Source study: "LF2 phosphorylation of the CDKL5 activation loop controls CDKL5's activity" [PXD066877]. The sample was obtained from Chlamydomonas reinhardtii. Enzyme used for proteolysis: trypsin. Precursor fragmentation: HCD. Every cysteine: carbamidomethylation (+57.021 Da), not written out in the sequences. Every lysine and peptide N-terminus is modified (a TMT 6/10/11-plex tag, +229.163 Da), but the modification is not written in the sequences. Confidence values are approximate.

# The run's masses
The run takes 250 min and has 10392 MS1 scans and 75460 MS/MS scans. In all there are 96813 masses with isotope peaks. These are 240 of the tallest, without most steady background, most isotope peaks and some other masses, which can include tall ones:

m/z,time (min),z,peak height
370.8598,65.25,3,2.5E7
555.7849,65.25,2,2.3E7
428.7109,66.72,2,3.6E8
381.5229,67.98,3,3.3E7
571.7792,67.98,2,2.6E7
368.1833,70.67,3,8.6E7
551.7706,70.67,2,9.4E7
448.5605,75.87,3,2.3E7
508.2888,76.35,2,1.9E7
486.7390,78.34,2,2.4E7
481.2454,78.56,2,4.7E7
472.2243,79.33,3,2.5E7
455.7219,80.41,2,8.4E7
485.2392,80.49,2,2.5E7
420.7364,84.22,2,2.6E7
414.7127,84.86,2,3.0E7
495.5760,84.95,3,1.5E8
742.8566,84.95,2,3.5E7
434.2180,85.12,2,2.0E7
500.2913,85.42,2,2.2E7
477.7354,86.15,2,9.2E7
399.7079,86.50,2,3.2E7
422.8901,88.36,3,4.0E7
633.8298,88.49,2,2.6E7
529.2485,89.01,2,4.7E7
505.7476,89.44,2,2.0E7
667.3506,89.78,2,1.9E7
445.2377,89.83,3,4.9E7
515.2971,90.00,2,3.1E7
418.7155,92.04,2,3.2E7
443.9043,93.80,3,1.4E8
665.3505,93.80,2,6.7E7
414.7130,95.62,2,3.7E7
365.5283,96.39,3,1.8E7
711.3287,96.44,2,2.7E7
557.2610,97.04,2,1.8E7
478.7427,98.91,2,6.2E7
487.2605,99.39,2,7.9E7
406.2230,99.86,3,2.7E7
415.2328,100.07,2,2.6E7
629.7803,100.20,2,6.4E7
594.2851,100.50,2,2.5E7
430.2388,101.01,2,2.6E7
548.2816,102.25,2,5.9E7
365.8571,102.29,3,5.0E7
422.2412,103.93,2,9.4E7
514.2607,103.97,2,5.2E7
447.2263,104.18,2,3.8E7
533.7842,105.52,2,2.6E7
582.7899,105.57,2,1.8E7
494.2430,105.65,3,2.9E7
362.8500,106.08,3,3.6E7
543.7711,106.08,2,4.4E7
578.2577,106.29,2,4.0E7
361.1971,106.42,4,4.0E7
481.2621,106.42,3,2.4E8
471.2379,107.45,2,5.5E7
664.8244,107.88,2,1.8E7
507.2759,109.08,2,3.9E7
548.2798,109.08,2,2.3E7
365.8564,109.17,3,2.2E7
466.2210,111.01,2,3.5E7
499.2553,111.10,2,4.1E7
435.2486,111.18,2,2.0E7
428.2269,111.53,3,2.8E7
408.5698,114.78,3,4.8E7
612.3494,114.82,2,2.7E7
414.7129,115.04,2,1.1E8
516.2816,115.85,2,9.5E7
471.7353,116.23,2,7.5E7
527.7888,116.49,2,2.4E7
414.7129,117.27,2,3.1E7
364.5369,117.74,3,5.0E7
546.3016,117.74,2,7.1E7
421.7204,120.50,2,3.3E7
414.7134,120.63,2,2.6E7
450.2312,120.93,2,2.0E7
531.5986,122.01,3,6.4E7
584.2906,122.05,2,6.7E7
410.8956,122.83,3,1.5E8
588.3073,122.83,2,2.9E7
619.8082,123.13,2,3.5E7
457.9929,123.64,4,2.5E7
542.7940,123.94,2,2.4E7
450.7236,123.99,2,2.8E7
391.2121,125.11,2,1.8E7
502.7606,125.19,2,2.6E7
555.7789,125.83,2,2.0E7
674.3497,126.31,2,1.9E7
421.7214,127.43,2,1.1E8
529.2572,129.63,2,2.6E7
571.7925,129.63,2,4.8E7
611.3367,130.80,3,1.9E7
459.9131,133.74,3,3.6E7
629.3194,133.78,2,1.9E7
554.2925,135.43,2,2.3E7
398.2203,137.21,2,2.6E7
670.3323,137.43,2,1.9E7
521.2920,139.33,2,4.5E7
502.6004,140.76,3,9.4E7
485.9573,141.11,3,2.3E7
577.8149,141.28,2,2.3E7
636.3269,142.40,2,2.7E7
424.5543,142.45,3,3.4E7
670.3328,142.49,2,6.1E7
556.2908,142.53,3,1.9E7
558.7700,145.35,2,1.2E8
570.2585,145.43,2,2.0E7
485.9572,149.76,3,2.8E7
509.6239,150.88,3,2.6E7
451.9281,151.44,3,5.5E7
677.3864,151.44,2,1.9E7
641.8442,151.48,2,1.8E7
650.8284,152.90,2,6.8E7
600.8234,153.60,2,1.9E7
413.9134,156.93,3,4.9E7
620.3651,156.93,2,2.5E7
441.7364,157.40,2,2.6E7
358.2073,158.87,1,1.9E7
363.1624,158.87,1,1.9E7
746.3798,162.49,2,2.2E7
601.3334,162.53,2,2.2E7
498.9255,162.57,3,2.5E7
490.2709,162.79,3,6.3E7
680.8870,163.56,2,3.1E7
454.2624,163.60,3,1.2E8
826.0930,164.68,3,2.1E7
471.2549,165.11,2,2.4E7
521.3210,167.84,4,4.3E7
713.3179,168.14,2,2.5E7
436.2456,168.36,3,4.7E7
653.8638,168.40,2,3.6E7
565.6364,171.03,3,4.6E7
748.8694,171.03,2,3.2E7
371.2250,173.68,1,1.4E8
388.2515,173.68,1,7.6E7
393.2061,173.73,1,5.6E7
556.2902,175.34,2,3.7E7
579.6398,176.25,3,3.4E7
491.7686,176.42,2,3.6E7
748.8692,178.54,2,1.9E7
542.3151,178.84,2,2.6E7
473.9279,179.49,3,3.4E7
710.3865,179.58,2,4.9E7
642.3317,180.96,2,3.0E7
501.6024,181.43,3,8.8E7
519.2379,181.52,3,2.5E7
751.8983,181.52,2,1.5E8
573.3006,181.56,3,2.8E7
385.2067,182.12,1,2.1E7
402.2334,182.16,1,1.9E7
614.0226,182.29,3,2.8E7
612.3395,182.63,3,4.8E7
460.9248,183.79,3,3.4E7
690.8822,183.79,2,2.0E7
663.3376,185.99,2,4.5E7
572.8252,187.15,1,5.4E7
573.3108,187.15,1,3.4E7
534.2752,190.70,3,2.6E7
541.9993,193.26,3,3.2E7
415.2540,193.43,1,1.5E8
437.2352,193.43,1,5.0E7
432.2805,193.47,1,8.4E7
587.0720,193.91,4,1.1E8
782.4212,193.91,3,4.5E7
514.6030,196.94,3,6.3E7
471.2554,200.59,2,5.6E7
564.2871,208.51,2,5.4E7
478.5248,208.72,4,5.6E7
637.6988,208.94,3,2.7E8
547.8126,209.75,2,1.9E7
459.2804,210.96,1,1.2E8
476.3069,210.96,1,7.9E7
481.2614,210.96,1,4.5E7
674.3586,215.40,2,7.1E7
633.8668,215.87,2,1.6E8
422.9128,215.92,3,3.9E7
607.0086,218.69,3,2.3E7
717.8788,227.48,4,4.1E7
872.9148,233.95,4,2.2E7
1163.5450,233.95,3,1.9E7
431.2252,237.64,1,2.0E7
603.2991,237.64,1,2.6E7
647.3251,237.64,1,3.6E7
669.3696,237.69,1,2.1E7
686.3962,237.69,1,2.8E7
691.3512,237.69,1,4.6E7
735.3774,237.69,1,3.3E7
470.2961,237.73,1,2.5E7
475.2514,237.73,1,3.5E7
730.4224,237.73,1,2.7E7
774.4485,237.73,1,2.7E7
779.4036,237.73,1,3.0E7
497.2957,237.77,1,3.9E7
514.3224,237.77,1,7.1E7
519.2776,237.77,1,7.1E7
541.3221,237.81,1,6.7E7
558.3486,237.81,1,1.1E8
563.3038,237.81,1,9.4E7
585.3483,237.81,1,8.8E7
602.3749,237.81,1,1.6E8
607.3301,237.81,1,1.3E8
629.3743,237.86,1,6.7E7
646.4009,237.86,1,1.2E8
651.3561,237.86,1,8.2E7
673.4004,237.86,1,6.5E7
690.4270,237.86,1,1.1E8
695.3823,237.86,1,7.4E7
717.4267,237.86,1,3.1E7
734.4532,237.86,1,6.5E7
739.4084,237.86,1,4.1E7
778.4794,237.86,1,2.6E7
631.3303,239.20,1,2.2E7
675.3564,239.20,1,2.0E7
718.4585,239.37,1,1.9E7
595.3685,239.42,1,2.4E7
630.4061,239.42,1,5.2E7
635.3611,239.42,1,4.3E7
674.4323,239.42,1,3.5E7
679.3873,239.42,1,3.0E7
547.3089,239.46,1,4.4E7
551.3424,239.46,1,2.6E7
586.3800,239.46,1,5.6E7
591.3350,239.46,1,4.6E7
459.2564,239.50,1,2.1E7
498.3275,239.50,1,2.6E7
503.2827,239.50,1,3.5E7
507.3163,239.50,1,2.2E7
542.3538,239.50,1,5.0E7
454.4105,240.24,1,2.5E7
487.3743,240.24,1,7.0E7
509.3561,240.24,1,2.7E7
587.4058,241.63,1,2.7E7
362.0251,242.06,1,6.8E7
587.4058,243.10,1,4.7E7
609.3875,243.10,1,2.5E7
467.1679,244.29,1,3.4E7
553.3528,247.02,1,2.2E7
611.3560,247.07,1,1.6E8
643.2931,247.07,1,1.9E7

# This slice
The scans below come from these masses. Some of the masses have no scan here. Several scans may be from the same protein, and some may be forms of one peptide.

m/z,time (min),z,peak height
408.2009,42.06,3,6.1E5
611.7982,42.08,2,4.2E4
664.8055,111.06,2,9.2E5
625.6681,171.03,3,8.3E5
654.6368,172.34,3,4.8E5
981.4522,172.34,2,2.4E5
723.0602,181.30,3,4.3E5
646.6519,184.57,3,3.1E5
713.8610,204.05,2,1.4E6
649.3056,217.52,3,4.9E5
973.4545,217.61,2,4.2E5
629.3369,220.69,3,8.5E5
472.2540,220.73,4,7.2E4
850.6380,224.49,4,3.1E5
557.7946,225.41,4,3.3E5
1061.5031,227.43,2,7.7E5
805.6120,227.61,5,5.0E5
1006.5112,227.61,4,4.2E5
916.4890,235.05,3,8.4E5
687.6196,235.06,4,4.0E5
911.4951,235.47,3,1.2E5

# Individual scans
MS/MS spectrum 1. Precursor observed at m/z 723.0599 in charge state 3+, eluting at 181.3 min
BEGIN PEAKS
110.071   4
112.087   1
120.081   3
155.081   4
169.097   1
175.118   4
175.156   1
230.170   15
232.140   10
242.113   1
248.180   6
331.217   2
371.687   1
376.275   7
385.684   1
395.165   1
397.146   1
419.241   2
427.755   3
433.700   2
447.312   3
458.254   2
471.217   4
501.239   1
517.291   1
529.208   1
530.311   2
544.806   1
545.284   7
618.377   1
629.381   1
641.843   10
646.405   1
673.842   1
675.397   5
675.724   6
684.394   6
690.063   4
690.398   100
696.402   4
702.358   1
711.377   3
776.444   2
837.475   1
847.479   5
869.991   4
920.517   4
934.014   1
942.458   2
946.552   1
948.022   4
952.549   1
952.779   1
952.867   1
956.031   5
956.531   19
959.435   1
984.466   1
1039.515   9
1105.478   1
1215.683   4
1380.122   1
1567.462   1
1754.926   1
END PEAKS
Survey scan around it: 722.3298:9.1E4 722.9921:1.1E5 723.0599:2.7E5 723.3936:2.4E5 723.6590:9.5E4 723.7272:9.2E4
Assignment: TGAAVS[+79.9663]RPATVATGGNAK
Probability: 98%
Alternative assignments: n/a
Source protein: Kinesin-like protein KLP1 (KLP1, P46870)
Identified fragments: 690.398 = precursor-H3PO4^3+; 230.170 = tag ion; 376.275 = y1; 675.397 = y5; 847.479 = y7; 1215.683 = y11; 869.991 = y17-H3PO4^2+; 427.755 = b7-H3PO4^2+; 447.312 = y2; 530.311 = b4; 776.444 = y6; 331.217 = b1; 169.097 = int. PA; 629.381 = b5; 946.552 = y8; 112.087 = imm(R-NH3); 618.377 = y4

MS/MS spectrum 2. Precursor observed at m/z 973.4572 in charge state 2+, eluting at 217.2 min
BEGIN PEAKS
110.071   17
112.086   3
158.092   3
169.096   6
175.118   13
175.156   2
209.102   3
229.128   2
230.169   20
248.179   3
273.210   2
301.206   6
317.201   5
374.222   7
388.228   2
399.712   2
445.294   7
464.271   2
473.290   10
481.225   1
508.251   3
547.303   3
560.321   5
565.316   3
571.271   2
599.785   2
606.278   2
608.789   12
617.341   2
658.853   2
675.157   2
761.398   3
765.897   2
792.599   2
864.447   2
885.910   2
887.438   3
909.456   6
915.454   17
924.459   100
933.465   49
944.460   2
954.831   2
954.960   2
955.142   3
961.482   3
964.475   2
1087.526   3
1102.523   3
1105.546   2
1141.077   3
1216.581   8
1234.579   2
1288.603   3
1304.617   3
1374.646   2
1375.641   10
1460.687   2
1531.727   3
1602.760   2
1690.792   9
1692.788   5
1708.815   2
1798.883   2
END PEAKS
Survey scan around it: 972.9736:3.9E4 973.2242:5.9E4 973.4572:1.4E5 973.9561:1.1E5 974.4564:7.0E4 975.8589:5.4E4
Assignment: SGVSGGSGS[+79.9663]GASGGMLAAAR
Probability: 80%
Alternative assignments: SGVSGGS[+79.9663]GSGASGGMLAAAR [15%]
Too few site-determining ions to place the modification firmly.
Source protein: Ion transport domain-containing protein (CHLRE_02g112200v5, A0A2K3E314)
Identified fragments (first sequence): 924.459 = precursor-H3PO4^2+; 230.169 = tag ion; 175.118 = y1; 473.290 = b3; 1375.641 = y17-H3PO4; 445.294 = a3; 374.222 = b2; 317.201 = b1; 560.321 = b4; 112.086 = imm(R-NH3); 887.438 = b9-H3PO4; 1531.727 = b17-H3PO4; 961.482 = y11; 761.398 = b7; 1102.523 = b12-H3PO4; 1288.603 = y16-H3PO4; 158.092 = y1-NH3; 1087.526 = y13-H3PO4; 617.341 = b5; 388.228 = y4; 229.128 = y2-NH3; 1602.760 = b18-H3PO4; 1460.687 = b16-H3PO4; 944.460 = b10-H3PO4

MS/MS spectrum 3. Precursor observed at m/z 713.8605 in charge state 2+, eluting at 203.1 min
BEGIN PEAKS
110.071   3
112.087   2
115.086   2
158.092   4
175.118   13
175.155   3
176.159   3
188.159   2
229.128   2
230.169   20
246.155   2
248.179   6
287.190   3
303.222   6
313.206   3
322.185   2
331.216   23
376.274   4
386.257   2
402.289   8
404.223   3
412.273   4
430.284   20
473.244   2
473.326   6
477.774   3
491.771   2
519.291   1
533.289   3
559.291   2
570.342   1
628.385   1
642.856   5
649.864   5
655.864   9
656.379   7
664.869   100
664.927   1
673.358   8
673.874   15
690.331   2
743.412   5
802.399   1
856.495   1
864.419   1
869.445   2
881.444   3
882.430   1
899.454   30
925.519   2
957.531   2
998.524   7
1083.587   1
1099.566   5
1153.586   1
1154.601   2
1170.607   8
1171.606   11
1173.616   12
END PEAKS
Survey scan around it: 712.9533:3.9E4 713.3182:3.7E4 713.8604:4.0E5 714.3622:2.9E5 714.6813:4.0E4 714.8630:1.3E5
Assignment: TVPESLS[+79.9663]GTAR
Probability: 98%
Alternative assignments: n/a
Source protein: Ion transport domain-containing protein (CHLRE_02g112200v5, A0A2K3E314)
Identified fragments: 664.869 = precursor-H3PO4^2+; 899.454 = y9-H3PO4; 331.216 = b1; 230.169 = tag ion; 430.284 = b2; 175.118 = y1; 402.289 = a2; 673.358 = y7-H3PO4; 998.524 = y10-H3PO4; 656.379 = b4; 303.222 = a1; 743.412 = b5; 412.273 = b2-H2O; 158.092 = y1-NH3; 404.223 = y4; 473.244 = y5-H3PO4; 246.155 = y2; 925.519 = b7-H3PO4; 229.128 = y2-NH3; 112.087 = imm(R-NH3); 1083.587 = b9-H3PO4; 802.399 = y8-H3PO4; 628.385 = a4; 856.495 = b6

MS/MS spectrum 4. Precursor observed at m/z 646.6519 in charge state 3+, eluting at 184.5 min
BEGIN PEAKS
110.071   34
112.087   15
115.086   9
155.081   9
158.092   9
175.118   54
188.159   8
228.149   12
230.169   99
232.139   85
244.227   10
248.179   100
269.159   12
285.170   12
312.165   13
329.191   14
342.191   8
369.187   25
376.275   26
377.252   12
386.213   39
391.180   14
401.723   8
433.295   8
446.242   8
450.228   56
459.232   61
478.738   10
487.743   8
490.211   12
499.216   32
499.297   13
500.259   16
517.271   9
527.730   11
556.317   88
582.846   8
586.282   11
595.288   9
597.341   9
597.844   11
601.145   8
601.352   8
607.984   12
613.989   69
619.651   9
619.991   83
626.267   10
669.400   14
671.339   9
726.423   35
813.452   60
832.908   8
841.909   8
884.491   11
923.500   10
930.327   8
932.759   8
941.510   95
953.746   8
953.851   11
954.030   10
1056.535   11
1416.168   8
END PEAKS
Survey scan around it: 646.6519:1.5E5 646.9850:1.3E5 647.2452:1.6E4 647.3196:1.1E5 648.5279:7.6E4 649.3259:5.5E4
Assignment: RS[+79.9663]NGGTDGASGLGLGPGR
Probability: 99%
Alternative assignments: n/a
Source protein: Ion transport domain-containing protein (CHLRE_02g112200v5, A0A2K3E314)
Identified fragments: 230.169 = tag ion; 941.510 = y11; 556.317 = y6; 232.139 = y2; 613.989 = precursor-H3PO4^3+; 813.452 = y9; 450.228 = b7-H3PO4^2+; 175.118 = y1; 386.213 = y4; 726.423 = y8; 499.216 = b7^2+; 369.187 = y4-NH3; 112.087 = imm(R-NH3); 329.191 = y3; 391.180 = b5^2+; 669.400 = y7; 499.297 = y5; 312.165 = y3-NH3; 228.149 = b2-H3PO4^2+; 490.211 = b7-H2O^2+; 285.170 = b3-H3PO4^2+; 527.730 = b8^2+; 586.282 = b11-H3PO4^2+; 1056.535 = y12; 884.491 = y10; 626.267 = b11-H2O^2+; 478.738 = b8-H3PO4^2+; 923.500 = y11-H2O; 158.092 = y1-NH3; 155.081 = int. GP; 671.339 = b13-H3PO4^2+; 342.191 = b5-H3PO4^2+

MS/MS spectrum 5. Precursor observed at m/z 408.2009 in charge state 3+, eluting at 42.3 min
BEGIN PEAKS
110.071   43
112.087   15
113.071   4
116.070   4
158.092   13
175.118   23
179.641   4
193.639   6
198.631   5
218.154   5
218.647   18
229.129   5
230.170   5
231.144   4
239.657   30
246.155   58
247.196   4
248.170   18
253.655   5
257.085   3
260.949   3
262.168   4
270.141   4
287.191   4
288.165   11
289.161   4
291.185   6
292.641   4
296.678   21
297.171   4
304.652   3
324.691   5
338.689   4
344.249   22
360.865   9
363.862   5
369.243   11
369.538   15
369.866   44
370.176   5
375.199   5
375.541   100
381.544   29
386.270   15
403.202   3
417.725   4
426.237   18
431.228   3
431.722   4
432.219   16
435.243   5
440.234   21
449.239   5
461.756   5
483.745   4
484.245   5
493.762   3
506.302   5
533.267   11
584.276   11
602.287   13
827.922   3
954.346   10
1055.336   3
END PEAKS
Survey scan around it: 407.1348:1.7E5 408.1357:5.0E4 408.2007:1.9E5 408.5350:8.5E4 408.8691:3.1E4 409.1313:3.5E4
Assignment: RHS[+79.9663]TGEAR
Probability: 98%
Alternative assignments: n/a
Source protein: methylenetetrahydrofolate reductase (NADH) (CHLRE_10g433600v5, A0A2K3DA10)
Identified fragments: 375.541 = precursor-H3PO4^3+; 246.155 = y2; 110.071 = imm(H); 175.118 = y1; 296.678 = b3-H3PO4^2+; 440.234 = b6-H3PO4^2+; 432.219 = y4; 386.270 = b1; 112.087 = imm(R-NH3); 158.092 = y1-NH3; 602.287 = y6-H3PO4; 533.267 = y5; 193.639 = b1^2+; 506.302 = b2-NH3; 253.655 = b2-NH3^2+; 370.176 = y7-H3PO4^2+; 375.199 = y3; 229.129 = y2-NH3; 230.170 = tag ion; 262.168 = b2^2+

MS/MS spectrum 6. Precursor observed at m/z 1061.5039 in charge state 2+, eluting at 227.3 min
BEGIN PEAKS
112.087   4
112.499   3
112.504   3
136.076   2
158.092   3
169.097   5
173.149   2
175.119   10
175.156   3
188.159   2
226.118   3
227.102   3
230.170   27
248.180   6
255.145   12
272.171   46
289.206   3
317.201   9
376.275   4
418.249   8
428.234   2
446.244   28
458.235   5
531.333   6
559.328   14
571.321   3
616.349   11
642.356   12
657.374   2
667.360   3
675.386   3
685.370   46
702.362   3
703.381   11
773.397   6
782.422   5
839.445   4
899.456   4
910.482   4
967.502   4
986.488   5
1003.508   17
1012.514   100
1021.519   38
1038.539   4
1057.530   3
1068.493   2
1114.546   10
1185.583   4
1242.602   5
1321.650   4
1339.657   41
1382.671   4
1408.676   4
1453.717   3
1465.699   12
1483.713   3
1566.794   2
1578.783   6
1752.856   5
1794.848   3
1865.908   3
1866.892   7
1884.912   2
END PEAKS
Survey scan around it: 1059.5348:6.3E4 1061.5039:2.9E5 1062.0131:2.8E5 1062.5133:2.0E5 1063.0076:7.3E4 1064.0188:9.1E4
Assignment: SELGS[+79.9663]PGAGASGAEALGEPR
Probability: 99%
Alternative assignments: n/a
Source protein: Kinesin-like protein KLP1 (KLP1, P46870)
Identified fragments: 1012.514 = precursor-H3PO4^2+; 685.370 = b5-H3PO4; 272.171 = y2; 1339.657 = y15; 446.244 = b2; 230.170 = tag ion; 559.328 = b3; 642.356 = y6; 1465.699 = y17-H3PO4; 255.145 = y2-NH3; 616.349 = b4; 1114.546 = y12; 175.119 = y1; 317.201 = b1; 418.249 = a2; 1578.783 = y18-H3PO4; 531.333 = a3; 1752.856 = b18-H3PO4; 1242.602 = y14; 986.488 = y10; 458.235 = y4; 782.422 = b6-H3PO4; 112.087 = imm(R-NH3); 899.456 = y9; 839.445 = b7-H3PO4; 1185.583 = y13; 1382.671 = b14-H3PO4; 910.482 = b8-H3PO4; 1321.650 = y15-H2O; 1408.676 = y16-H3PO4; 1038.539 = b10-H3PO4; 967.502 = b9-H3PO4; 289.206 = a1; 571.321 = y5; 1057.530 = y11; 226.118 = int. PGA; 158.092 = y1-NH3; 1453.717 = b15-H3PO4; 227.102 = int. EP; 1566.794 = b16-H3PO4; 428.234 = b2-H2O

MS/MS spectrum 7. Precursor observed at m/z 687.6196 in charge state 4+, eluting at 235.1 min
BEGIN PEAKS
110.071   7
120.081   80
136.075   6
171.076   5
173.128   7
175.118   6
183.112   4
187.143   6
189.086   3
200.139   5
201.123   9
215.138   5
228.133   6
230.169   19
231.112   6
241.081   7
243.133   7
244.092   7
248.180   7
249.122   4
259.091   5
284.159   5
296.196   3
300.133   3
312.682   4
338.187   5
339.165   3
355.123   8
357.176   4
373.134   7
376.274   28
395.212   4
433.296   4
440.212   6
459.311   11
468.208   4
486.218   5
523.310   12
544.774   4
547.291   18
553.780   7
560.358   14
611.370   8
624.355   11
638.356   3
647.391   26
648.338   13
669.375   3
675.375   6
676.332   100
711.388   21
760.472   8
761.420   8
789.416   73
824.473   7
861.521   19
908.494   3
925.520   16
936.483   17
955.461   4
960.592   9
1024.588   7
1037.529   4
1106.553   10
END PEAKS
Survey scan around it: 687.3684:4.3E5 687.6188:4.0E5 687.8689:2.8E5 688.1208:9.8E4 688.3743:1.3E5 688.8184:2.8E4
Assignment: STEEIFTSLEENIVTLSTM[+15.9949]K isolated at M+1
Probability: 98%
Alternative assignments: n/a
Source protein: Dynein-1-beta heavy chain, flagellar inner arm I1 complex (DHC10, Q9MBF8)
Identified fragments: 676.332 = b4; 120.081 = imm(F); 789.416 = b5; 376.274 = y1; 647.391 = y4-CH4SO; 711.388 = y4; 861.521 = y6-CH4SO; 230.169 = tag ion; 547.291 = b3; 936.483 = b6; 925.520 = y6; 560.358 = y3-CH4SO; 648.338 = a4; 523.310 = y2; 624.355 = y3; 459.311 = y2-CH4SO; 1106.553 = b8-H2O; 960.592 = y7-CH4SO; 201.123 = int. SL; 760.472 = y5-CH4SO; 355.123 = int. EEN-H2O; 761.420 = a5; 241.081 = int. EE-H2O; 1024.588 = y7; 173.128 = int. SL-CO; 373.134 = int. EEN; 824.473 = y5; 244.092 = int. EN; 243.133 = int. EI; 228.133 = int. NI; 231.112 = int. FT-H2O; 187.143 = int. TL-CO; 200.139 = int. NI-CO; 215.138 = int. TL; 486.218 = int. LEEN; 171.076 = int. TS-H2O; 259.091 = int. EE; 312.682 = y3^2+; 1037.529 = b7; 183.112 = int. SL-H2O; 357.176 = int. ENI; 249.122 = int. FT; 339.165 = int. ENI-H2O; 189.086 = int. TS; 908.494 = y6-NH3

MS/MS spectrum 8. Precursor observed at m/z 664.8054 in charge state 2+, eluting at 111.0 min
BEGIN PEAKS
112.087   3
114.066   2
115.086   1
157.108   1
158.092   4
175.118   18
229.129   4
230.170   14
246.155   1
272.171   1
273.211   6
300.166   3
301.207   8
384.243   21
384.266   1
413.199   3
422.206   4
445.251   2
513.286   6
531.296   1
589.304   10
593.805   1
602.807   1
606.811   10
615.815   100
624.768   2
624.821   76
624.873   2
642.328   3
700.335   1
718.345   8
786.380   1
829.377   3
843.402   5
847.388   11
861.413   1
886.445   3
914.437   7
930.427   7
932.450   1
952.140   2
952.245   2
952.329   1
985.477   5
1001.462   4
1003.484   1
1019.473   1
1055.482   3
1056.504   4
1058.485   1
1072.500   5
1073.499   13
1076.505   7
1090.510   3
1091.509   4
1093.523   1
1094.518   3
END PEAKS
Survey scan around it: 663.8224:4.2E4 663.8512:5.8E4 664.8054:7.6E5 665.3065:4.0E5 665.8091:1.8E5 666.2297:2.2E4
Assignment: AT[+79.9663]EEGSGAAAR
Probability: 99%
Alternative assignments: n/a
Source protein: Kinesin-like protein KLP1 (KLP1, P46870)
Identified fragments: 615.815 = precursor-H3PO4^2+; 384.243 = b2-H3PO4; 175.118 = y1; 230.170 = tag ion; 847.388 = y9; 589.304 = y7; 301.207 = b1; 718.345 = y8; 930.427 = y10-H3PO4; 914.437 = b8-H3PO4; 513.286 = b3-H3PO4; 273.211 = a1; 843.402 = b7-H3PO4; 985.477 = b9-H3PO4; 1056.504 = b10-H3PO4; 229.129 = y2-NH3; 158.092 = y1-NH3; 112.087 = imm(R-NH3); 642.328 = b4-H3PO4; 300.166 = y3-NH3; 829.377 = y9-H2O; 445.251 = y5; 246.155 = y2; 700.335 = y8-H2O; 786.380 = b6-H3PO4; 157.108 = y1-H2O

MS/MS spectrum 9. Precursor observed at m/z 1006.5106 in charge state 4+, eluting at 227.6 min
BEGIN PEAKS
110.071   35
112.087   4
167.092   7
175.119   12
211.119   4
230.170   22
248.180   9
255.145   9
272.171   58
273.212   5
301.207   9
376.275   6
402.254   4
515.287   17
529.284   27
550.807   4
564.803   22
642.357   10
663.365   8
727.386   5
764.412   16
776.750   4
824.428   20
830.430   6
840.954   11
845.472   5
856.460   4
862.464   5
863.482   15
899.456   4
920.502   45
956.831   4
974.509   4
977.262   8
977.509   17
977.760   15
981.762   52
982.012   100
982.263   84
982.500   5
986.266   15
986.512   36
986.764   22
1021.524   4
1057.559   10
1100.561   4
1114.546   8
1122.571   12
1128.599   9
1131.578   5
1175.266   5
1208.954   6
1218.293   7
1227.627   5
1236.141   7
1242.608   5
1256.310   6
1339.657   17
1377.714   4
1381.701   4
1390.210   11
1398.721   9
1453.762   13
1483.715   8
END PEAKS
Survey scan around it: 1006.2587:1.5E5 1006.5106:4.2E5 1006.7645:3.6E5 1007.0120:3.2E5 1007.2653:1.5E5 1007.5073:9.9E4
Assignment: ATGGFTVGHAPLDARPPVRS[+79.9663]ELGSPGAGASGAEALGEPR isolated at M+1
Probability: 55%
Alternative assignments: ATGGFTVGHAPLDARPPVRSELGS[+79.9663]PGAGASGAEALGEPR isolated at M+1 [35%]
Too few site-determining ions to place the modification firmly.
Source protein: Kinesin-like protein KLP1 (KLP1, P46870)
Identified fragments (first sequence): 982.012 = precursor-H3PO4^4+ isotope; 982.263 = precursor-H3PO4^4+ 2nd isotope; 272.171 = y2; 981.762 = precursor-H3PO4^4+; 920.502 = b8; 110.071 = imm(H); 529.284 = b9^2+; 230.170 = tag ion; 564.803 = b10^2+; 824.428 = y8-H2O; 1339.657 = y15; 764.412 = b6; 863.482 = b7; 1453.762 = b13; 1122.571 = y24-H3PO4^2+; 175.119 = y1; 840.954 = b15^2+; 642.357 = y6; 1057.559 = b9; 255.145 = y2-NH3; 301.207 = b1; 1128.599 = b10; 1398.721 = y29-H3PO4^2+; 663.365 = b5; 1114.546 = y12; 1483.715 = y17; 1236.141 = y26-H3PO4^2+; 727.386 = b13^2+; 273.212 = a1; 845.472 = b7-H2O; 1242.608 = y14; 1381.701 = b25-H2O^2+; 402.254 = b2; 112.087 = imm(R-NH3); 899.456 = y9

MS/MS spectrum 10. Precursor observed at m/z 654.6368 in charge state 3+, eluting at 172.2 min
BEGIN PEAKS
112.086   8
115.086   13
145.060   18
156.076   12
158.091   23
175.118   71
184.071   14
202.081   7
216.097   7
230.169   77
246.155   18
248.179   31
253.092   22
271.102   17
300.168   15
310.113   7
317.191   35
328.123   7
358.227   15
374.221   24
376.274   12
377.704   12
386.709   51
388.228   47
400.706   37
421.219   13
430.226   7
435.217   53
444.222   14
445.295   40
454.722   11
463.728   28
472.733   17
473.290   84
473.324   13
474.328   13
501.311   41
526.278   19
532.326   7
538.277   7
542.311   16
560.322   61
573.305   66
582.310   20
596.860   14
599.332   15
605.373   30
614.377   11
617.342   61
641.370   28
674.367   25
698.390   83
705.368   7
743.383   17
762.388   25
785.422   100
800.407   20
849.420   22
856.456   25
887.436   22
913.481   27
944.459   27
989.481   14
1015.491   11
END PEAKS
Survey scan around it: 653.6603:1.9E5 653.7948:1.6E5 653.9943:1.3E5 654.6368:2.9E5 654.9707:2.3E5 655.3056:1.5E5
Assignment: SGVSGGS[+79.9663]GSGASGGM[+15.9949]LAAAR
Probability: 95%
Alternative assignments: n/a
Source protein: Ion transport domain-containing protein (CHLRE_02g112200v5, A0A2K3E314)
Identified fragments: 785.422 = y9-CH4SO; 473.290 = b3; 698.390 = y8-CH4SO; 230.169 = tag ion; 175.118 = y1; 617.342 = b5; 560.322 = b4; 388.228 = y4; 501.311 = y5; 445.295 = a3; 317.191 = y3; 641.370 = y7-CH4SO; 944.459 = b10-H3PO4; 913.481 = y11-CH4SO; 674.367 = b6; 762.388 = y8; 856.456 = y10-CH4SO; 374.221 = b2; 158.091 = y1-NH3; 887.436 = b9-H3PO4; 849.420 = y9; 800.407 = b8-H3PO4; 246.155 = y2; 145.060 = int. SG; 743.383 = b7-H3PO4; 542.311 = b4-H2O; 599.332 = b5-H2O; 300.168 = y3-NH3; 184.071 = int. SGG-H2O; 1015.491 = b11-H3PO4; 112.086 = imm(R-NH3); 532.326 = a4; 216.097 = int. SGA; 705.368 = y7; 202.081 = int. SGG

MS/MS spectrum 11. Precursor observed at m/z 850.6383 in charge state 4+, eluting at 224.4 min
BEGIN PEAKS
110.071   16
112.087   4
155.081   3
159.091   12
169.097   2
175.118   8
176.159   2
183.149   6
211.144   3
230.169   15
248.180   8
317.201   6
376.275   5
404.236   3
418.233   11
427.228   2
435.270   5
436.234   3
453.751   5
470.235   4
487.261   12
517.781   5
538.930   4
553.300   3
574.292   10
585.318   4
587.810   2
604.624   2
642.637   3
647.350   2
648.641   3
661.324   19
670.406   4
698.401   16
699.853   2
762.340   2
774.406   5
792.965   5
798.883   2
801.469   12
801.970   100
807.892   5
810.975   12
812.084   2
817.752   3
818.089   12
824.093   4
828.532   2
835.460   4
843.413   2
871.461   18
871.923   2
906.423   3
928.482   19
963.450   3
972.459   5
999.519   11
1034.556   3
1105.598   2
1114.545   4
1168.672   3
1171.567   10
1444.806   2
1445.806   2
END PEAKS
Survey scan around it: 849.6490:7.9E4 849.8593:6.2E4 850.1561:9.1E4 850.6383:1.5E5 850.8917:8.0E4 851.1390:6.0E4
Assignment: SPGGGLHAQAS[+79.9663]SHTDAGSNWGDAGPLSSPGGTR isolated at M+1
Probability: 85%
Alternative assignments: SPGGGLHAQASS[+79.9663]HTDAGSNWGDAGPLSSPGGTR isolated at M+1 [15%]
Too few site-determining ions to place the modification firmly.
Source protein: Kinesin-like protein KLP1 (KLP1, P46870)
Identified fragments (first sequence): 928.482 = y10; 661.324 = y7; 871.461 = y9; 110.071 = imm(H); 698.401 = b6; 230.169 = tag ion; 487.261 = y5; 159.091 = imm(W); 999.519 = y11; 418.233 = b7^2+; 574.292 = y6; 1171.567 = y13; 175.118 = y1; 317.201 = b1; 183.149 = int. PL-CO; 807.892 = b15-H3PO4^2+; 972.459 = b19-H3PO4^2+; 774.406 = y8; 517.781 = b9^2+; 453.751 = b8^2+; 1114.545 = y12; 585.318 = b5; 670.406 = a6; 470.235 = y5-NH3; 112.087 = imm(R-NH3); 835.460 = b7; 155.081 = int. PG; 1034.556 = b9; 553.300 = b10^2+; 211.144 = int. PL; 436.234 = y9^2+; 587.810 = b11-H3PO4^2+; 427.228 = y9-H2O^2+; 871.923 = b17-H3PO4^2+; 1105.598 = b10; 843.413 = b16-H3PO4^2+; 699.853 = b13-H3PO4^2+; 762.340 = b21^3+

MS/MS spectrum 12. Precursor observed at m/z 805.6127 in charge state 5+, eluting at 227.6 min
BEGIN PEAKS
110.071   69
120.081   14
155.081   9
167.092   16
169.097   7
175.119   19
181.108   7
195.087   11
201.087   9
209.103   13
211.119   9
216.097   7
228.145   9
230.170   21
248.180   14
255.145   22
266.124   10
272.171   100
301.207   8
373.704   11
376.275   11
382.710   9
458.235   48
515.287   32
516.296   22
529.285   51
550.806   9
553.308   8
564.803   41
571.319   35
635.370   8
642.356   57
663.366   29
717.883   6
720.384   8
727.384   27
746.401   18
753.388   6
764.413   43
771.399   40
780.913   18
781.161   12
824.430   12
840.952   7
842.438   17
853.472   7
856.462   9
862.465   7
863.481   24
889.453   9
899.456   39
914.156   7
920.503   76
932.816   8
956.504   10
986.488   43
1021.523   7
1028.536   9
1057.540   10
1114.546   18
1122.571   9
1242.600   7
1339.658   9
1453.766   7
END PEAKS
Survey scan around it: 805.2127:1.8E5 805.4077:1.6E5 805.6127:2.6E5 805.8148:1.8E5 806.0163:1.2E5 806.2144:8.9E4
Assignment: ATGGFTVGHAPLDARPPVRSELGS[+79.9663]PGAGASGAEALGEPR isolated at M+2
Probability: 80%
Alternative assignments: ATGGFTVGHAPLDARPPVRS[+79.9663]ELGSPGAGASGAEALGEPR isolated at M+2 [20%]
Too few site-determining ions to place the modification firmly.
Source protein: Kinesin-like protein KLP1 (KLP1, P46870)
Identified fragments (first sequence): 272.171 = y2; 920.503 = b8; 110.071 = imm(H); 642.356 = y6; 529.285 = b9^2+; 458.235 = y4; 764.413 = b6; 986.488 = y10; 564.803 = b10^2+; 771.399 = y7; 899.456 = y9; 571.319 = y5; 663.366 = b5; 727.384 = b13^2+; 863.481 = b7; 255.145 = y2-NH3; 516.296 = b4; 230.170 = tag ion; 175.119 = y1; 1114.546 = y12; 746.401 = b6-H2O; 842.438 = y8; 167.092 = int. GH-CO; 120.081 = imm(F); 209.103 = int. HA; 824.430 = y8-H2O; 195.087 = int. GH; 266.124 = int. GHA; 155.081 = int. PG; 1339.658 = y15; 228.145 = int. AR; 1122.571 = y24-H3PO4^2+; 201.087 = int. AE; 635.370 = a5; 553.308 = y5-H2O; 301.207 = b1; 169.097 = int. AP; 216.097 = int. TGG; 1453.766 = b13; 181.108 = int. HA-CO; 1242.600 = y14; 840.952 = b15^2+; 753.388 = y7-H2O

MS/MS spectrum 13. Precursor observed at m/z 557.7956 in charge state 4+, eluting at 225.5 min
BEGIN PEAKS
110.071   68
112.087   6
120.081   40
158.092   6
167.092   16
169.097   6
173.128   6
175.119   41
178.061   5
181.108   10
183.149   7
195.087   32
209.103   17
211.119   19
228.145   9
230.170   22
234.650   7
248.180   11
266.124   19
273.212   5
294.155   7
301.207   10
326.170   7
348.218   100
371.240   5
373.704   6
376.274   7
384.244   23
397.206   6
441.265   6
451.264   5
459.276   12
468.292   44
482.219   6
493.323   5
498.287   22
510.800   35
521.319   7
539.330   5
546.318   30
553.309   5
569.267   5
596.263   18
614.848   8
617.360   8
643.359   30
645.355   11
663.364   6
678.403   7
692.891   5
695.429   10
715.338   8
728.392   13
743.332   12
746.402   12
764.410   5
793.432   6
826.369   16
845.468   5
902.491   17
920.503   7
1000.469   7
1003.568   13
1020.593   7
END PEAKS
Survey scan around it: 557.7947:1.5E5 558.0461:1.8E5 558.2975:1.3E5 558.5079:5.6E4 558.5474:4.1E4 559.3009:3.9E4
Assignment: AT[+79.9663]GGFTVGHAPLDARPPVR
Probability: 99%
Alternative assignments: n/a
Source protein: Kinesin-like protein KLP1 (KLP1, P46870)
Identified fragments: 348.218 = y6^2+; 110.071 = imm(H); 468.292 = y4; 175.119 = y1; 120.081 = imm(F); 510.800 = y9^2+; 195.087 = int. GH; 546.318 = y10^2+; 643.359 = y12^2+; 384.244 = b2-H3PO4; 498.287 = b4-H3PO4; 230.170 = tag ion; 266.124 = int. GHA; 596.263 = b4; 209.103 = int. HA; 902.491 = b8-H3PO4; 826.369 = b6-H2O; 167.092 = int. GH-CO; 1003.568 = y9-NH3; 746.402 = b6-H3PO4; 743.332 = b5; 645.355 = b5-H3PO4; 695.429 = y6; 181.108 = int. HA-CO; 301.207 = b1; 228.145 = int. AR; 614.848 = y11^2+; 715.338 = a5; 234.650 = y4^2+; 1000.469 = b8; 1020.593 = y9; 294.155 = int. VGH; 326.170 = int. PLD; 678.403 = y6-NH3; 793.432 = y7-NH3; 441.265 = b3-H3PO4; 169.097 = int. AP; 158.092 = y1-NH3; 397.206 = int. APLD; 482.219 = b2; 112.087 = imm(R-NH3); 553.309 = int. PLDAR; 692.891 = y13^2+; 845.468 = y16^2+; 569.267 = b9^2+; 371.240 = y3; 273.212 = a1; 451.264 = y4-NH3

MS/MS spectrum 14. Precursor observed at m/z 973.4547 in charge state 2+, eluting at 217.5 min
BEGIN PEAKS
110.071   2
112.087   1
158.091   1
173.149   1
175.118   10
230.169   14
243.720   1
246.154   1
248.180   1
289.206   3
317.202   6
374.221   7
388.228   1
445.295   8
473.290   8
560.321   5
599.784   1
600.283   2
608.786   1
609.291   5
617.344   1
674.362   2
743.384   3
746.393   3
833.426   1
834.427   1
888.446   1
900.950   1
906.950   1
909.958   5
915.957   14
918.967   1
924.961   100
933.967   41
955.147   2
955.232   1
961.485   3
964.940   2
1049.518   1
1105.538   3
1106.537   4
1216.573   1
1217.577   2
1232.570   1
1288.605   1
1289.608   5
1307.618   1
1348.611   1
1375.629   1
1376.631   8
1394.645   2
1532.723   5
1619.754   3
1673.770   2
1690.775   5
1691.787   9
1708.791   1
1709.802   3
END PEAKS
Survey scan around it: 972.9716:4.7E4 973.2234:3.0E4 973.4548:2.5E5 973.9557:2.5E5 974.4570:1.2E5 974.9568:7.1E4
Against scan 10, this peptide measures about 15.99 Da lighter. The peaks in common include that scan's b2, b3, b4, b5, b6, y1, y2 and y4. Shifted by that mass: that scan's y8 to 746.393, y9 to 833.426.
Assignment: SGVSGGS[+79.9663]GSGASGGMLAAAR
Probability: 95%
Alternative assignments: n/a
Source protein: Ion transport domain-containing protein (CHLRE_02g112200v5, A0A2K3E314)
Identified fragments: 230.169 = tag ion; 175.118 = y1; 445.295 = a3; 473.290 = b3; 374.221 = b2; 317.202 = b1; 560.321 = b4; 746.393 = y8; 961.485 = y11; 743.384 = b7-H3PO4; 289.206 = a1; 1105.538 = y13; 964.940 = precursor-NH3^2+; 674.362 = b6; 112.087 = imm(R-NH3); 158.091 = y1-NH3; 617.344 = b5; 388.228 = y4; 1375.629 = y17-H3PO4; 1216.573 = b14-H3PO4; 833.426 = y9; 1288.605 = y16-H3PO4; 246.154 = y2

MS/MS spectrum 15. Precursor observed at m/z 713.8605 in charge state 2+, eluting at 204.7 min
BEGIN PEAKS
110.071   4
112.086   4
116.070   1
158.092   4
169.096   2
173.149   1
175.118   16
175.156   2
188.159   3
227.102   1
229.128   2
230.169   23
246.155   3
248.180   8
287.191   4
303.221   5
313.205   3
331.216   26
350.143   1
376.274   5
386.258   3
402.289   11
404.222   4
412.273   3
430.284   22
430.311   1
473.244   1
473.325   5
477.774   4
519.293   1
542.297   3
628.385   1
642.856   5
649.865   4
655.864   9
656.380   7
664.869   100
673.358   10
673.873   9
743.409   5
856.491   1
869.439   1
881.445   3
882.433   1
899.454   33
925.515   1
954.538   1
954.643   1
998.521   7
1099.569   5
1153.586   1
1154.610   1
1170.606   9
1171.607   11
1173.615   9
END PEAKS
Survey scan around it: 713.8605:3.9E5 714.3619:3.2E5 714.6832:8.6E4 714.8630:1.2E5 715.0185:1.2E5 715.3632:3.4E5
Same precursor as scan 3, but 2 min later. Shared peaks include scan 3's b1, b2, b4, b5, b6, y1, y2 and y4.
Assignment: TVPESLS[+79.9663]GTAR
Probability: 98%
Alternative assignments: n/a
Source protein: Ion transport domain-containing protein (CHLRE_02g112200v5, A0A2K3E314)
Identified fragments: 664.869 = precursor-H3PO4^2+; 899.454 = y9-H3PO4; 331.216 = b1; 230.169 = tag ion; 430.284 = b2; 175.118 = y1; 402.289 = a2; 673.358 = y7-H3PO4; 998.521 = y10-H3PO4; 656.380 = b4; 303.221 = a1; 743.409 = b5; 158.092 = y1-NH3; 112.086 = imm(R-NH3); 404.222 = y4; 412.273 = b2-H2O; 246.155 = y2; 229.128 = y2-NH3; 925.515 = b7-H3PO4; 628.385 = a4; 227.102 = int. PE; 856.491 = b6; 473.244 = y5-H3PO4; 1154.610 = b10-H3PO4

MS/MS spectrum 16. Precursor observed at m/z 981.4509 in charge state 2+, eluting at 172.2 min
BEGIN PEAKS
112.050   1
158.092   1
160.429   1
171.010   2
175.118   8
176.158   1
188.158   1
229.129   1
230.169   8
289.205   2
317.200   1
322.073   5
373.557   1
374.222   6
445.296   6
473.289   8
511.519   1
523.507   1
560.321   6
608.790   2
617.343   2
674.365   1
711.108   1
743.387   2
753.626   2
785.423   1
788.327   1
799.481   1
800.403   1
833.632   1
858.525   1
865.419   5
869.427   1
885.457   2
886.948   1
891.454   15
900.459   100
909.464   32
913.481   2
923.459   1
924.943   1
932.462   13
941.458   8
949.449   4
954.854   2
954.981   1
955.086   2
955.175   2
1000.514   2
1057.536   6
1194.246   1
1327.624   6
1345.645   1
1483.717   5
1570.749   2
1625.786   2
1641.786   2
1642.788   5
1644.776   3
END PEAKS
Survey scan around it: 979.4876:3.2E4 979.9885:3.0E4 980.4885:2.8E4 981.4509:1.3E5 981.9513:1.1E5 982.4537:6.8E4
Same neutral mass as scan 10, in a different charge state and at about the same time. The peaks in common include scan 10's b2, b3, b4, b5, b6 and y1.
Assignment: SGVSGGS[+79.9663]GSGASGGM[+15.9949]LAAAR
Probability: 55%
Alternative assignments: SGVSGGSGS[+79.9663]GASGGM[+15.9949]LAAAR [15%]; SGVSGGSGSGAS[+79.9663]GGM[+15.9949]LAAAR [15%]
Too few site-determining ions to place the modification firmly.
Source protein: Ion transport domain-containing protein (CHLRE_02g112200v5, A0A2K3E314)
Identified fragments (first sequence): 932.462 = precursor-H3PO4^2+; 473.289 = b3; 230.169 = tag ion; 175.118 = y1; 374.222 = b2; 445.296 = a3; 560.321 = b4; 1057.536 = y13-CH4SO; 949.449 = precursor-CH4SO^2+; 913.481 = y11-CH4SO; 743.387 = b7-H3PO4; 617.343 = b5; 289.205 = a1; 1000.514 = y12-CH4SO; 229.129 = y2-NH3; 785.423 = y9-CH4SO; 674.365 = b6; 800.403 = b8-H3PO4; 158.092 = y1-NH3; 317.200 = b1

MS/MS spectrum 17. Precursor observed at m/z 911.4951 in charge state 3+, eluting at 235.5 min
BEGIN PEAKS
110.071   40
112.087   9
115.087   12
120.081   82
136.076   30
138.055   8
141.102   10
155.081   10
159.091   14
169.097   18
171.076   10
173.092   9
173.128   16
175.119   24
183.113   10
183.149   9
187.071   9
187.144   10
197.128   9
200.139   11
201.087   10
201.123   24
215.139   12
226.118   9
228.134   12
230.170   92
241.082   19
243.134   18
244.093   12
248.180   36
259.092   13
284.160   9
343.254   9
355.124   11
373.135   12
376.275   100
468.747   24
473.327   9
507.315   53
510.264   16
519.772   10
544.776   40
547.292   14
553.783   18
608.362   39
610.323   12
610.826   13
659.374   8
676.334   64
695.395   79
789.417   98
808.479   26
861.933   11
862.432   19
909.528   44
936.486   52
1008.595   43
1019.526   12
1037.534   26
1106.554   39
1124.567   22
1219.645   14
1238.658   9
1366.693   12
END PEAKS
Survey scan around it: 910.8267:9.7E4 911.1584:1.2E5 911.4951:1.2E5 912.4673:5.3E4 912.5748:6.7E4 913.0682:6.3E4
Assignment: STEEIFTSLEENIVTLSTMK isolated at M+2
Probability: 98%
Alternative assignments: n/a
Source protein: Dynein-1-beta heavy chain, flagellar inner arm I1 complex (DHC10, Q9MBF8)
Identified fragments: 376.275 = y1; 789.417 = b5; 230.170 = tag ion; 120.081 = imm(F); 695.395 = y4; 676.334 = b4; 507.315 = y2; 936.486 = b6; 909.528 = y6; 1008.595 = y7; 1106.554 = b8-H2O; 608.362 = y3; 1037.534 = b7; 808.479 = y5; 201.123 = int. SL; 1124.567 = b8; 241.082 = int. EE-H2O; 243.134 = int. EI; 173.128 = int. SL-CO; 547.292 = b3; 1219.645 = b9-H2O; 259.092 = int. EE; 1019.526 = b7-H2O; 228.134 = int. NI; 244.093 = int. EN; 215.139 = int. TL; 373.135 = int. EEN; 1366.693 = b10; 200.139 = int. NI-CO; 355.124 = int. EEN-H2O; 183.113 = int. SL-H2O; 187.144 = int. TL-CO; 197.128 = int. TL-H2O

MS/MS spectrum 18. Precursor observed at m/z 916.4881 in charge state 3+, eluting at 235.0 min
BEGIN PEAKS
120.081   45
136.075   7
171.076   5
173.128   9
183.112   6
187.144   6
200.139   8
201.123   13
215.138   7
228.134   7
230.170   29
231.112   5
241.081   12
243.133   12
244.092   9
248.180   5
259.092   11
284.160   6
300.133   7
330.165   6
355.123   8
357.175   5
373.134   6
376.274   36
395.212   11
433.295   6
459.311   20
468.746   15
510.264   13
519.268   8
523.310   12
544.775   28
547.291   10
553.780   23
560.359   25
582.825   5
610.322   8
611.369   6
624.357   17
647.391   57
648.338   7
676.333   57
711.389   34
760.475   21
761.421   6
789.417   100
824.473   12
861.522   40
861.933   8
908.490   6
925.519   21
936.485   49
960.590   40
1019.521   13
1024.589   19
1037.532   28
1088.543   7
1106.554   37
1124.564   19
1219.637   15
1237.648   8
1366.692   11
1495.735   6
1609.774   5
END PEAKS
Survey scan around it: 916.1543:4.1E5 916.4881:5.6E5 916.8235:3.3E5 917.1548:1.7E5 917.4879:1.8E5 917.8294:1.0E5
Assignment: STEEIFTSLEENIVTLSTM[+15.9949]K isolated at M+1
Probability: 99%
Alternative assignments: n/a
Source protein: Dynein-1-beta heavy chain, flagellar inner arm I1 complex (DHC10, Q9MBF8)
Identified fragments: 789.417 = b5; 676.333 = b4; 647.391 = y4-CH4SO; 936.485 = b6; 120.081 = imm(F); 960.590 = y7-CH4SO; 861.522 = y6-CH4SO; 1106.554 = b8-H2O; 376.274 = y1; 711.389 = y4; 230.170 = tag ion; 1037.532 = b7; 560.359 = y3-CH4SO; 925.519 = y6; 760.475 = y5-CH4SO; 459.311 = y2-CH4SO; 1024.589 = y7; 1124.564 = b8; 624.357 = y3; 1219.637 = b9-H2O; 201.123 = int. SL; 1019.521 = b7-H2O; 824.473 = y5; 243.133 = int. EI; 523.310 = y2; 241.081 = int. EE-H2O; 259.092 = int. EE; 1366.692 = b10; 547.291 = b3; 173.128 = int. SL-CO; 244.092 = int. EN; 355.123 = int. EEN-H2O; 200.139 = int. NI-CO; 1237.648 = b9; 228.134 = int. NI; 648.338 = a4; 215.138 = int. TL; 373.134 = int. EEN; 761.421 = a5; 330.165 = int. SLE; 187.144 = int. TL-CO; 183.112 = int. SL-H2O; 908.490 = y6-NH3; 1495.735 = b11; 1609.774 = b12; 357.175 = int. ENI

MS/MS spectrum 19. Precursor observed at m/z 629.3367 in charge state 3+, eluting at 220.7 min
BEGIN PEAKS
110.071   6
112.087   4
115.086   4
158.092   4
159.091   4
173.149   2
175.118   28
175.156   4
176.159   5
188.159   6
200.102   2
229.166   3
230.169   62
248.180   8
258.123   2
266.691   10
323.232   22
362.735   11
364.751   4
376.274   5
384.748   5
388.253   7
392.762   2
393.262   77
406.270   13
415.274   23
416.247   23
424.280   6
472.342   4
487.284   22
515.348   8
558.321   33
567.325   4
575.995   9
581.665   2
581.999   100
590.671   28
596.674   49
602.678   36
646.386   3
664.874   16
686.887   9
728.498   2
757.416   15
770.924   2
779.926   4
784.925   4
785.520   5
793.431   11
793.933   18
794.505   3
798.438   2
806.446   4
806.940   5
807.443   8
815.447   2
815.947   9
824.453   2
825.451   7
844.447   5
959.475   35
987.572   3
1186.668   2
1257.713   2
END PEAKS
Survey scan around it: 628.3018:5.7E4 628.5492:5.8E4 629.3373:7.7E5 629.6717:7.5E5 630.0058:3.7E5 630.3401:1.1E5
Assignment: WAAAQSDTT[+79.9663]LKR
Probability: 95%
Alternative assignments: n/a
Source protein: Kinesin-like protein KLP1 (KLP1, P46870)
Identified fragments: 230.169 = tag ion; 596.674 = precursor-H3PO4^3+; 959.475 = b7; 558.321 = b3; 175.118 = y1; 416.247 = b1; 415.274 = y5-H3PO4^2+; 487.284 = b2; 323.232 = y3^2+; 757.416 = b5; 266.691 = y2^2+; 686.887 = y11-H3PO4^2+; 515.348 = y2-NH3; 388.253 = a1; 844.447 = b6; 112.087 = imm(R-NH3); 158.092 = y1-NH3; 364.751 = y4-H3PO4^2+; 159.091 = imm(W); 728.498 = y4-H3PO4

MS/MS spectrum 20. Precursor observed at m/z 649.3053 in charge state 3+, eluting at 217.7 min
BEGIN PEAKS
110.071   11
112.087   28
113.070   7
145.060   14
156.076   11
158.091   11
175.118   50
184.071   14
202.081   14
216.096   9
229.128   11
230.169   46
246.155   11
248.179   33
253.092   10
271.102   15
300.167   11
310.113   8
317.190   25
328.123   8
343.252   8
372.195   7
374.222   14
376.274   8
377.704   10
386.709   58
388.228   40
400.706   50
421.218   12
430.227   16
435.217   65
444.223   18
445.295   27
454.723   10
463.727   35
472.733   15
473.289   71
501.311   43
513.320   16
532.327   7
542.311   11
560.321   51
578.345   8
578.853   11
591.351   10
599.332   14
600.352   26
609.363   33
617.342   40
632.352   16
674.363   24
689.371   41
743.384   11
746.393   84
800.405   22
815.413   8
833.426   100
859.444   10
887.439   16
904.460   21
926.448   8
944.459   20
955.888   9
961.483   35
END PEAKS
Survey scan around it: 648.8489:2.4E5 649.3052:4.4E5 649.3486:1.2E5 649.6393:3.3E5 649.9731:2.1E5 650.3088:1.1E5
The same neutral mass as scan 14, in a different charge state and at about the same time. Recurring here: scan 14's b5, b6, y1, y2, y4, y8, y9 and y11.
Assignment: SGVSGGS[+79.9663]GSGASGGMLAAAR
Probability: 98%
Alternative assignments: n/a
Source protein: Ion transport domain-containing protein (CHLRE_02g112200v5, A0A2K3E314)
Identified fragments: 833.426 = y9; 746.393 = y8; 473.289 = b3; 560.321 = b4; 175.118 = y1; 230.169 = tag ion; 501.311 = y5; 689.371 = y7; 617.342 = b5; 388.228 = y4; 961.483 = y11; 112.087 = imm(R-NH3); 445.295 = a3; 317.190 = y3; 674.363 = b6; 800.405 = b8-H3PO4; 904.460 = y10; 944.459 = b10-H3PO4; 444.223 = y10-NH3^2+; 632.352 = y6; 887.439 = b9-H3PO4; 472.733 = y11-NH3^2+; 599.332 = b5-H2O; 374.222 = b2; 145.060 = int. SG; 184.071 = int. SGG-H2O; 202.081 = int. SGG; 158.091 = y1-NH3; 229.128 = y2-NH3; 743.384 = b7-H3PO4; 246.155 = y2; 300.167 = y3-NH3; 542.311 = b4-H2O; 216.096 = int. SGA; 815.413 = y9-H2O; 532.327 = a4

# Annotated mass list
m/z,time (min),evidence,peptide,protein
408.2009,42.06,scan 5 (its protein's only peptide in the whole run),RHS[+79.9663]TGEAR,methylenetetrahydrofolate reductase (NADH) (A0A2K3DA10) (rests on one peptide)
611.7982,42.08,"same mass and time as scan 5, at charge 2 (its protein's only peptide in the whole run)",RHS[+79.9663]TGEAR,methylenetetrahydrofolate reductase (NADH) (A0A2K3DA10) (rests on one peptide)
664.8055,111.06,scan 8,AT[+79.9663]EEGSGAAAR,KLP1
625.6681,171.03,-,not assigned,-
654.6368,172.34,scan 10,SGVSGGS[+79.9663]GSGASGGM[+15.9949]LAAAR,Ion transport domain-containing protein (A0A2K3E314)
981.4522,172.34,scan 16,SGVSGGS[+79.9663]GSGASGGM[+15.9949]LAAAR (site uncertain),Ion transport domain-containing protein (A0A2K3E314)
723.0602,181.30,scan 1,TGAAVS[+79.9663]RPATVATGGNAK,KLP1
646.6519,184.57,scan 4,RS[+79.9663]NGGTDGASGLGLGPGR,Ion transport domain-containing protein (A0A2K3E314)
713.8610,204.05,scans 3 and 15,TVPESLS[+79.9663]GTAR,Ion transport domain-containing protein (A0A2K3E314)
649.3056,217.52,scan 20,SGVSGGS[+79.9663]GSGASGGMLAAAR,Ion transport domain-containing protein (A0A2K3E314)
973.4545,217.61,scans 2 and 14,SGVSGGS[+79.9663]GSGASGGMLAAAR,Ion transport domain-containing protein (A0A2K3E314)
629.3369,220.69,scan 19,WAAAQSDTT[+79.9663]LKR,KLP1
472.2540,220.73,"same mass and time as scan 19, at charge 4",WAAAQSDTT[+79.9663]LKR,KLP1
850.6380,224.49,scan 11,SPGGGLHAQAS[+79.9663]SHTDAGSNWGDAGPLSSPGGTR isolated at M+1 (site uncertain),KLP1
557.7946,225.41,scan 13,AT[+79.9663]GGFTVGHAPLDARPPVR,KLP1
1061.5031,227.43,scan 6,SELGS[+79.9663]PGAGASGAEALGEPR,KLP1
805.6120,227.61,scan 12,ATGGFTVGHAPLDARPPVRSELGS[+79.9663]PGAGASGAEALGEPR isolated at M+2 (site uncertain),KLP1
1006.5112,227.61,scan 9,ATGGFTVGHAPLDARPPVRS[+79.9663]ELGSPGAGASGAEALGEPR isolated at M+1 (site uncertain),KLP1
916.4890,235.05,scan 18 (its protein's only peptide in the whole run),STEEIFTSLEENIVTLSTM[+15.9949]K isolated at M+1,DHC10 (rests on one peptide)
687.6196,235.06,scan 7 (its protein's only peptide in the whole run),STEEIFTSLEENIVTLSTM[+15.9949]K isolated at M+1,DHC10 (rests on one peptide)
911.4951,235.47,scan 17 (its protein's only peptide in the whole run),STEEIFTSLEENIVTLSTMK isolated at M+2,DHC10 (rests on one peptide)

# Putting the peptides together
- Scans 1, 6, 8, 9, 11, 12, 13 and 19: 7 peptides of Kinesin-like protein KLP1 (KLP1, P46870). These scans cover residues 443-453, 470-541, 677-688 and 738-755 of its 776 residues.
- Scans 2, 3, 4, 10, 14, 15, 16 and 20: 3 peptides of Ion transport domain-containing protein (CHLRE_02g112200v5, A0A2K3E314). These scans cover residues 2915-2945 and 2954-2971 of its 2986 residues.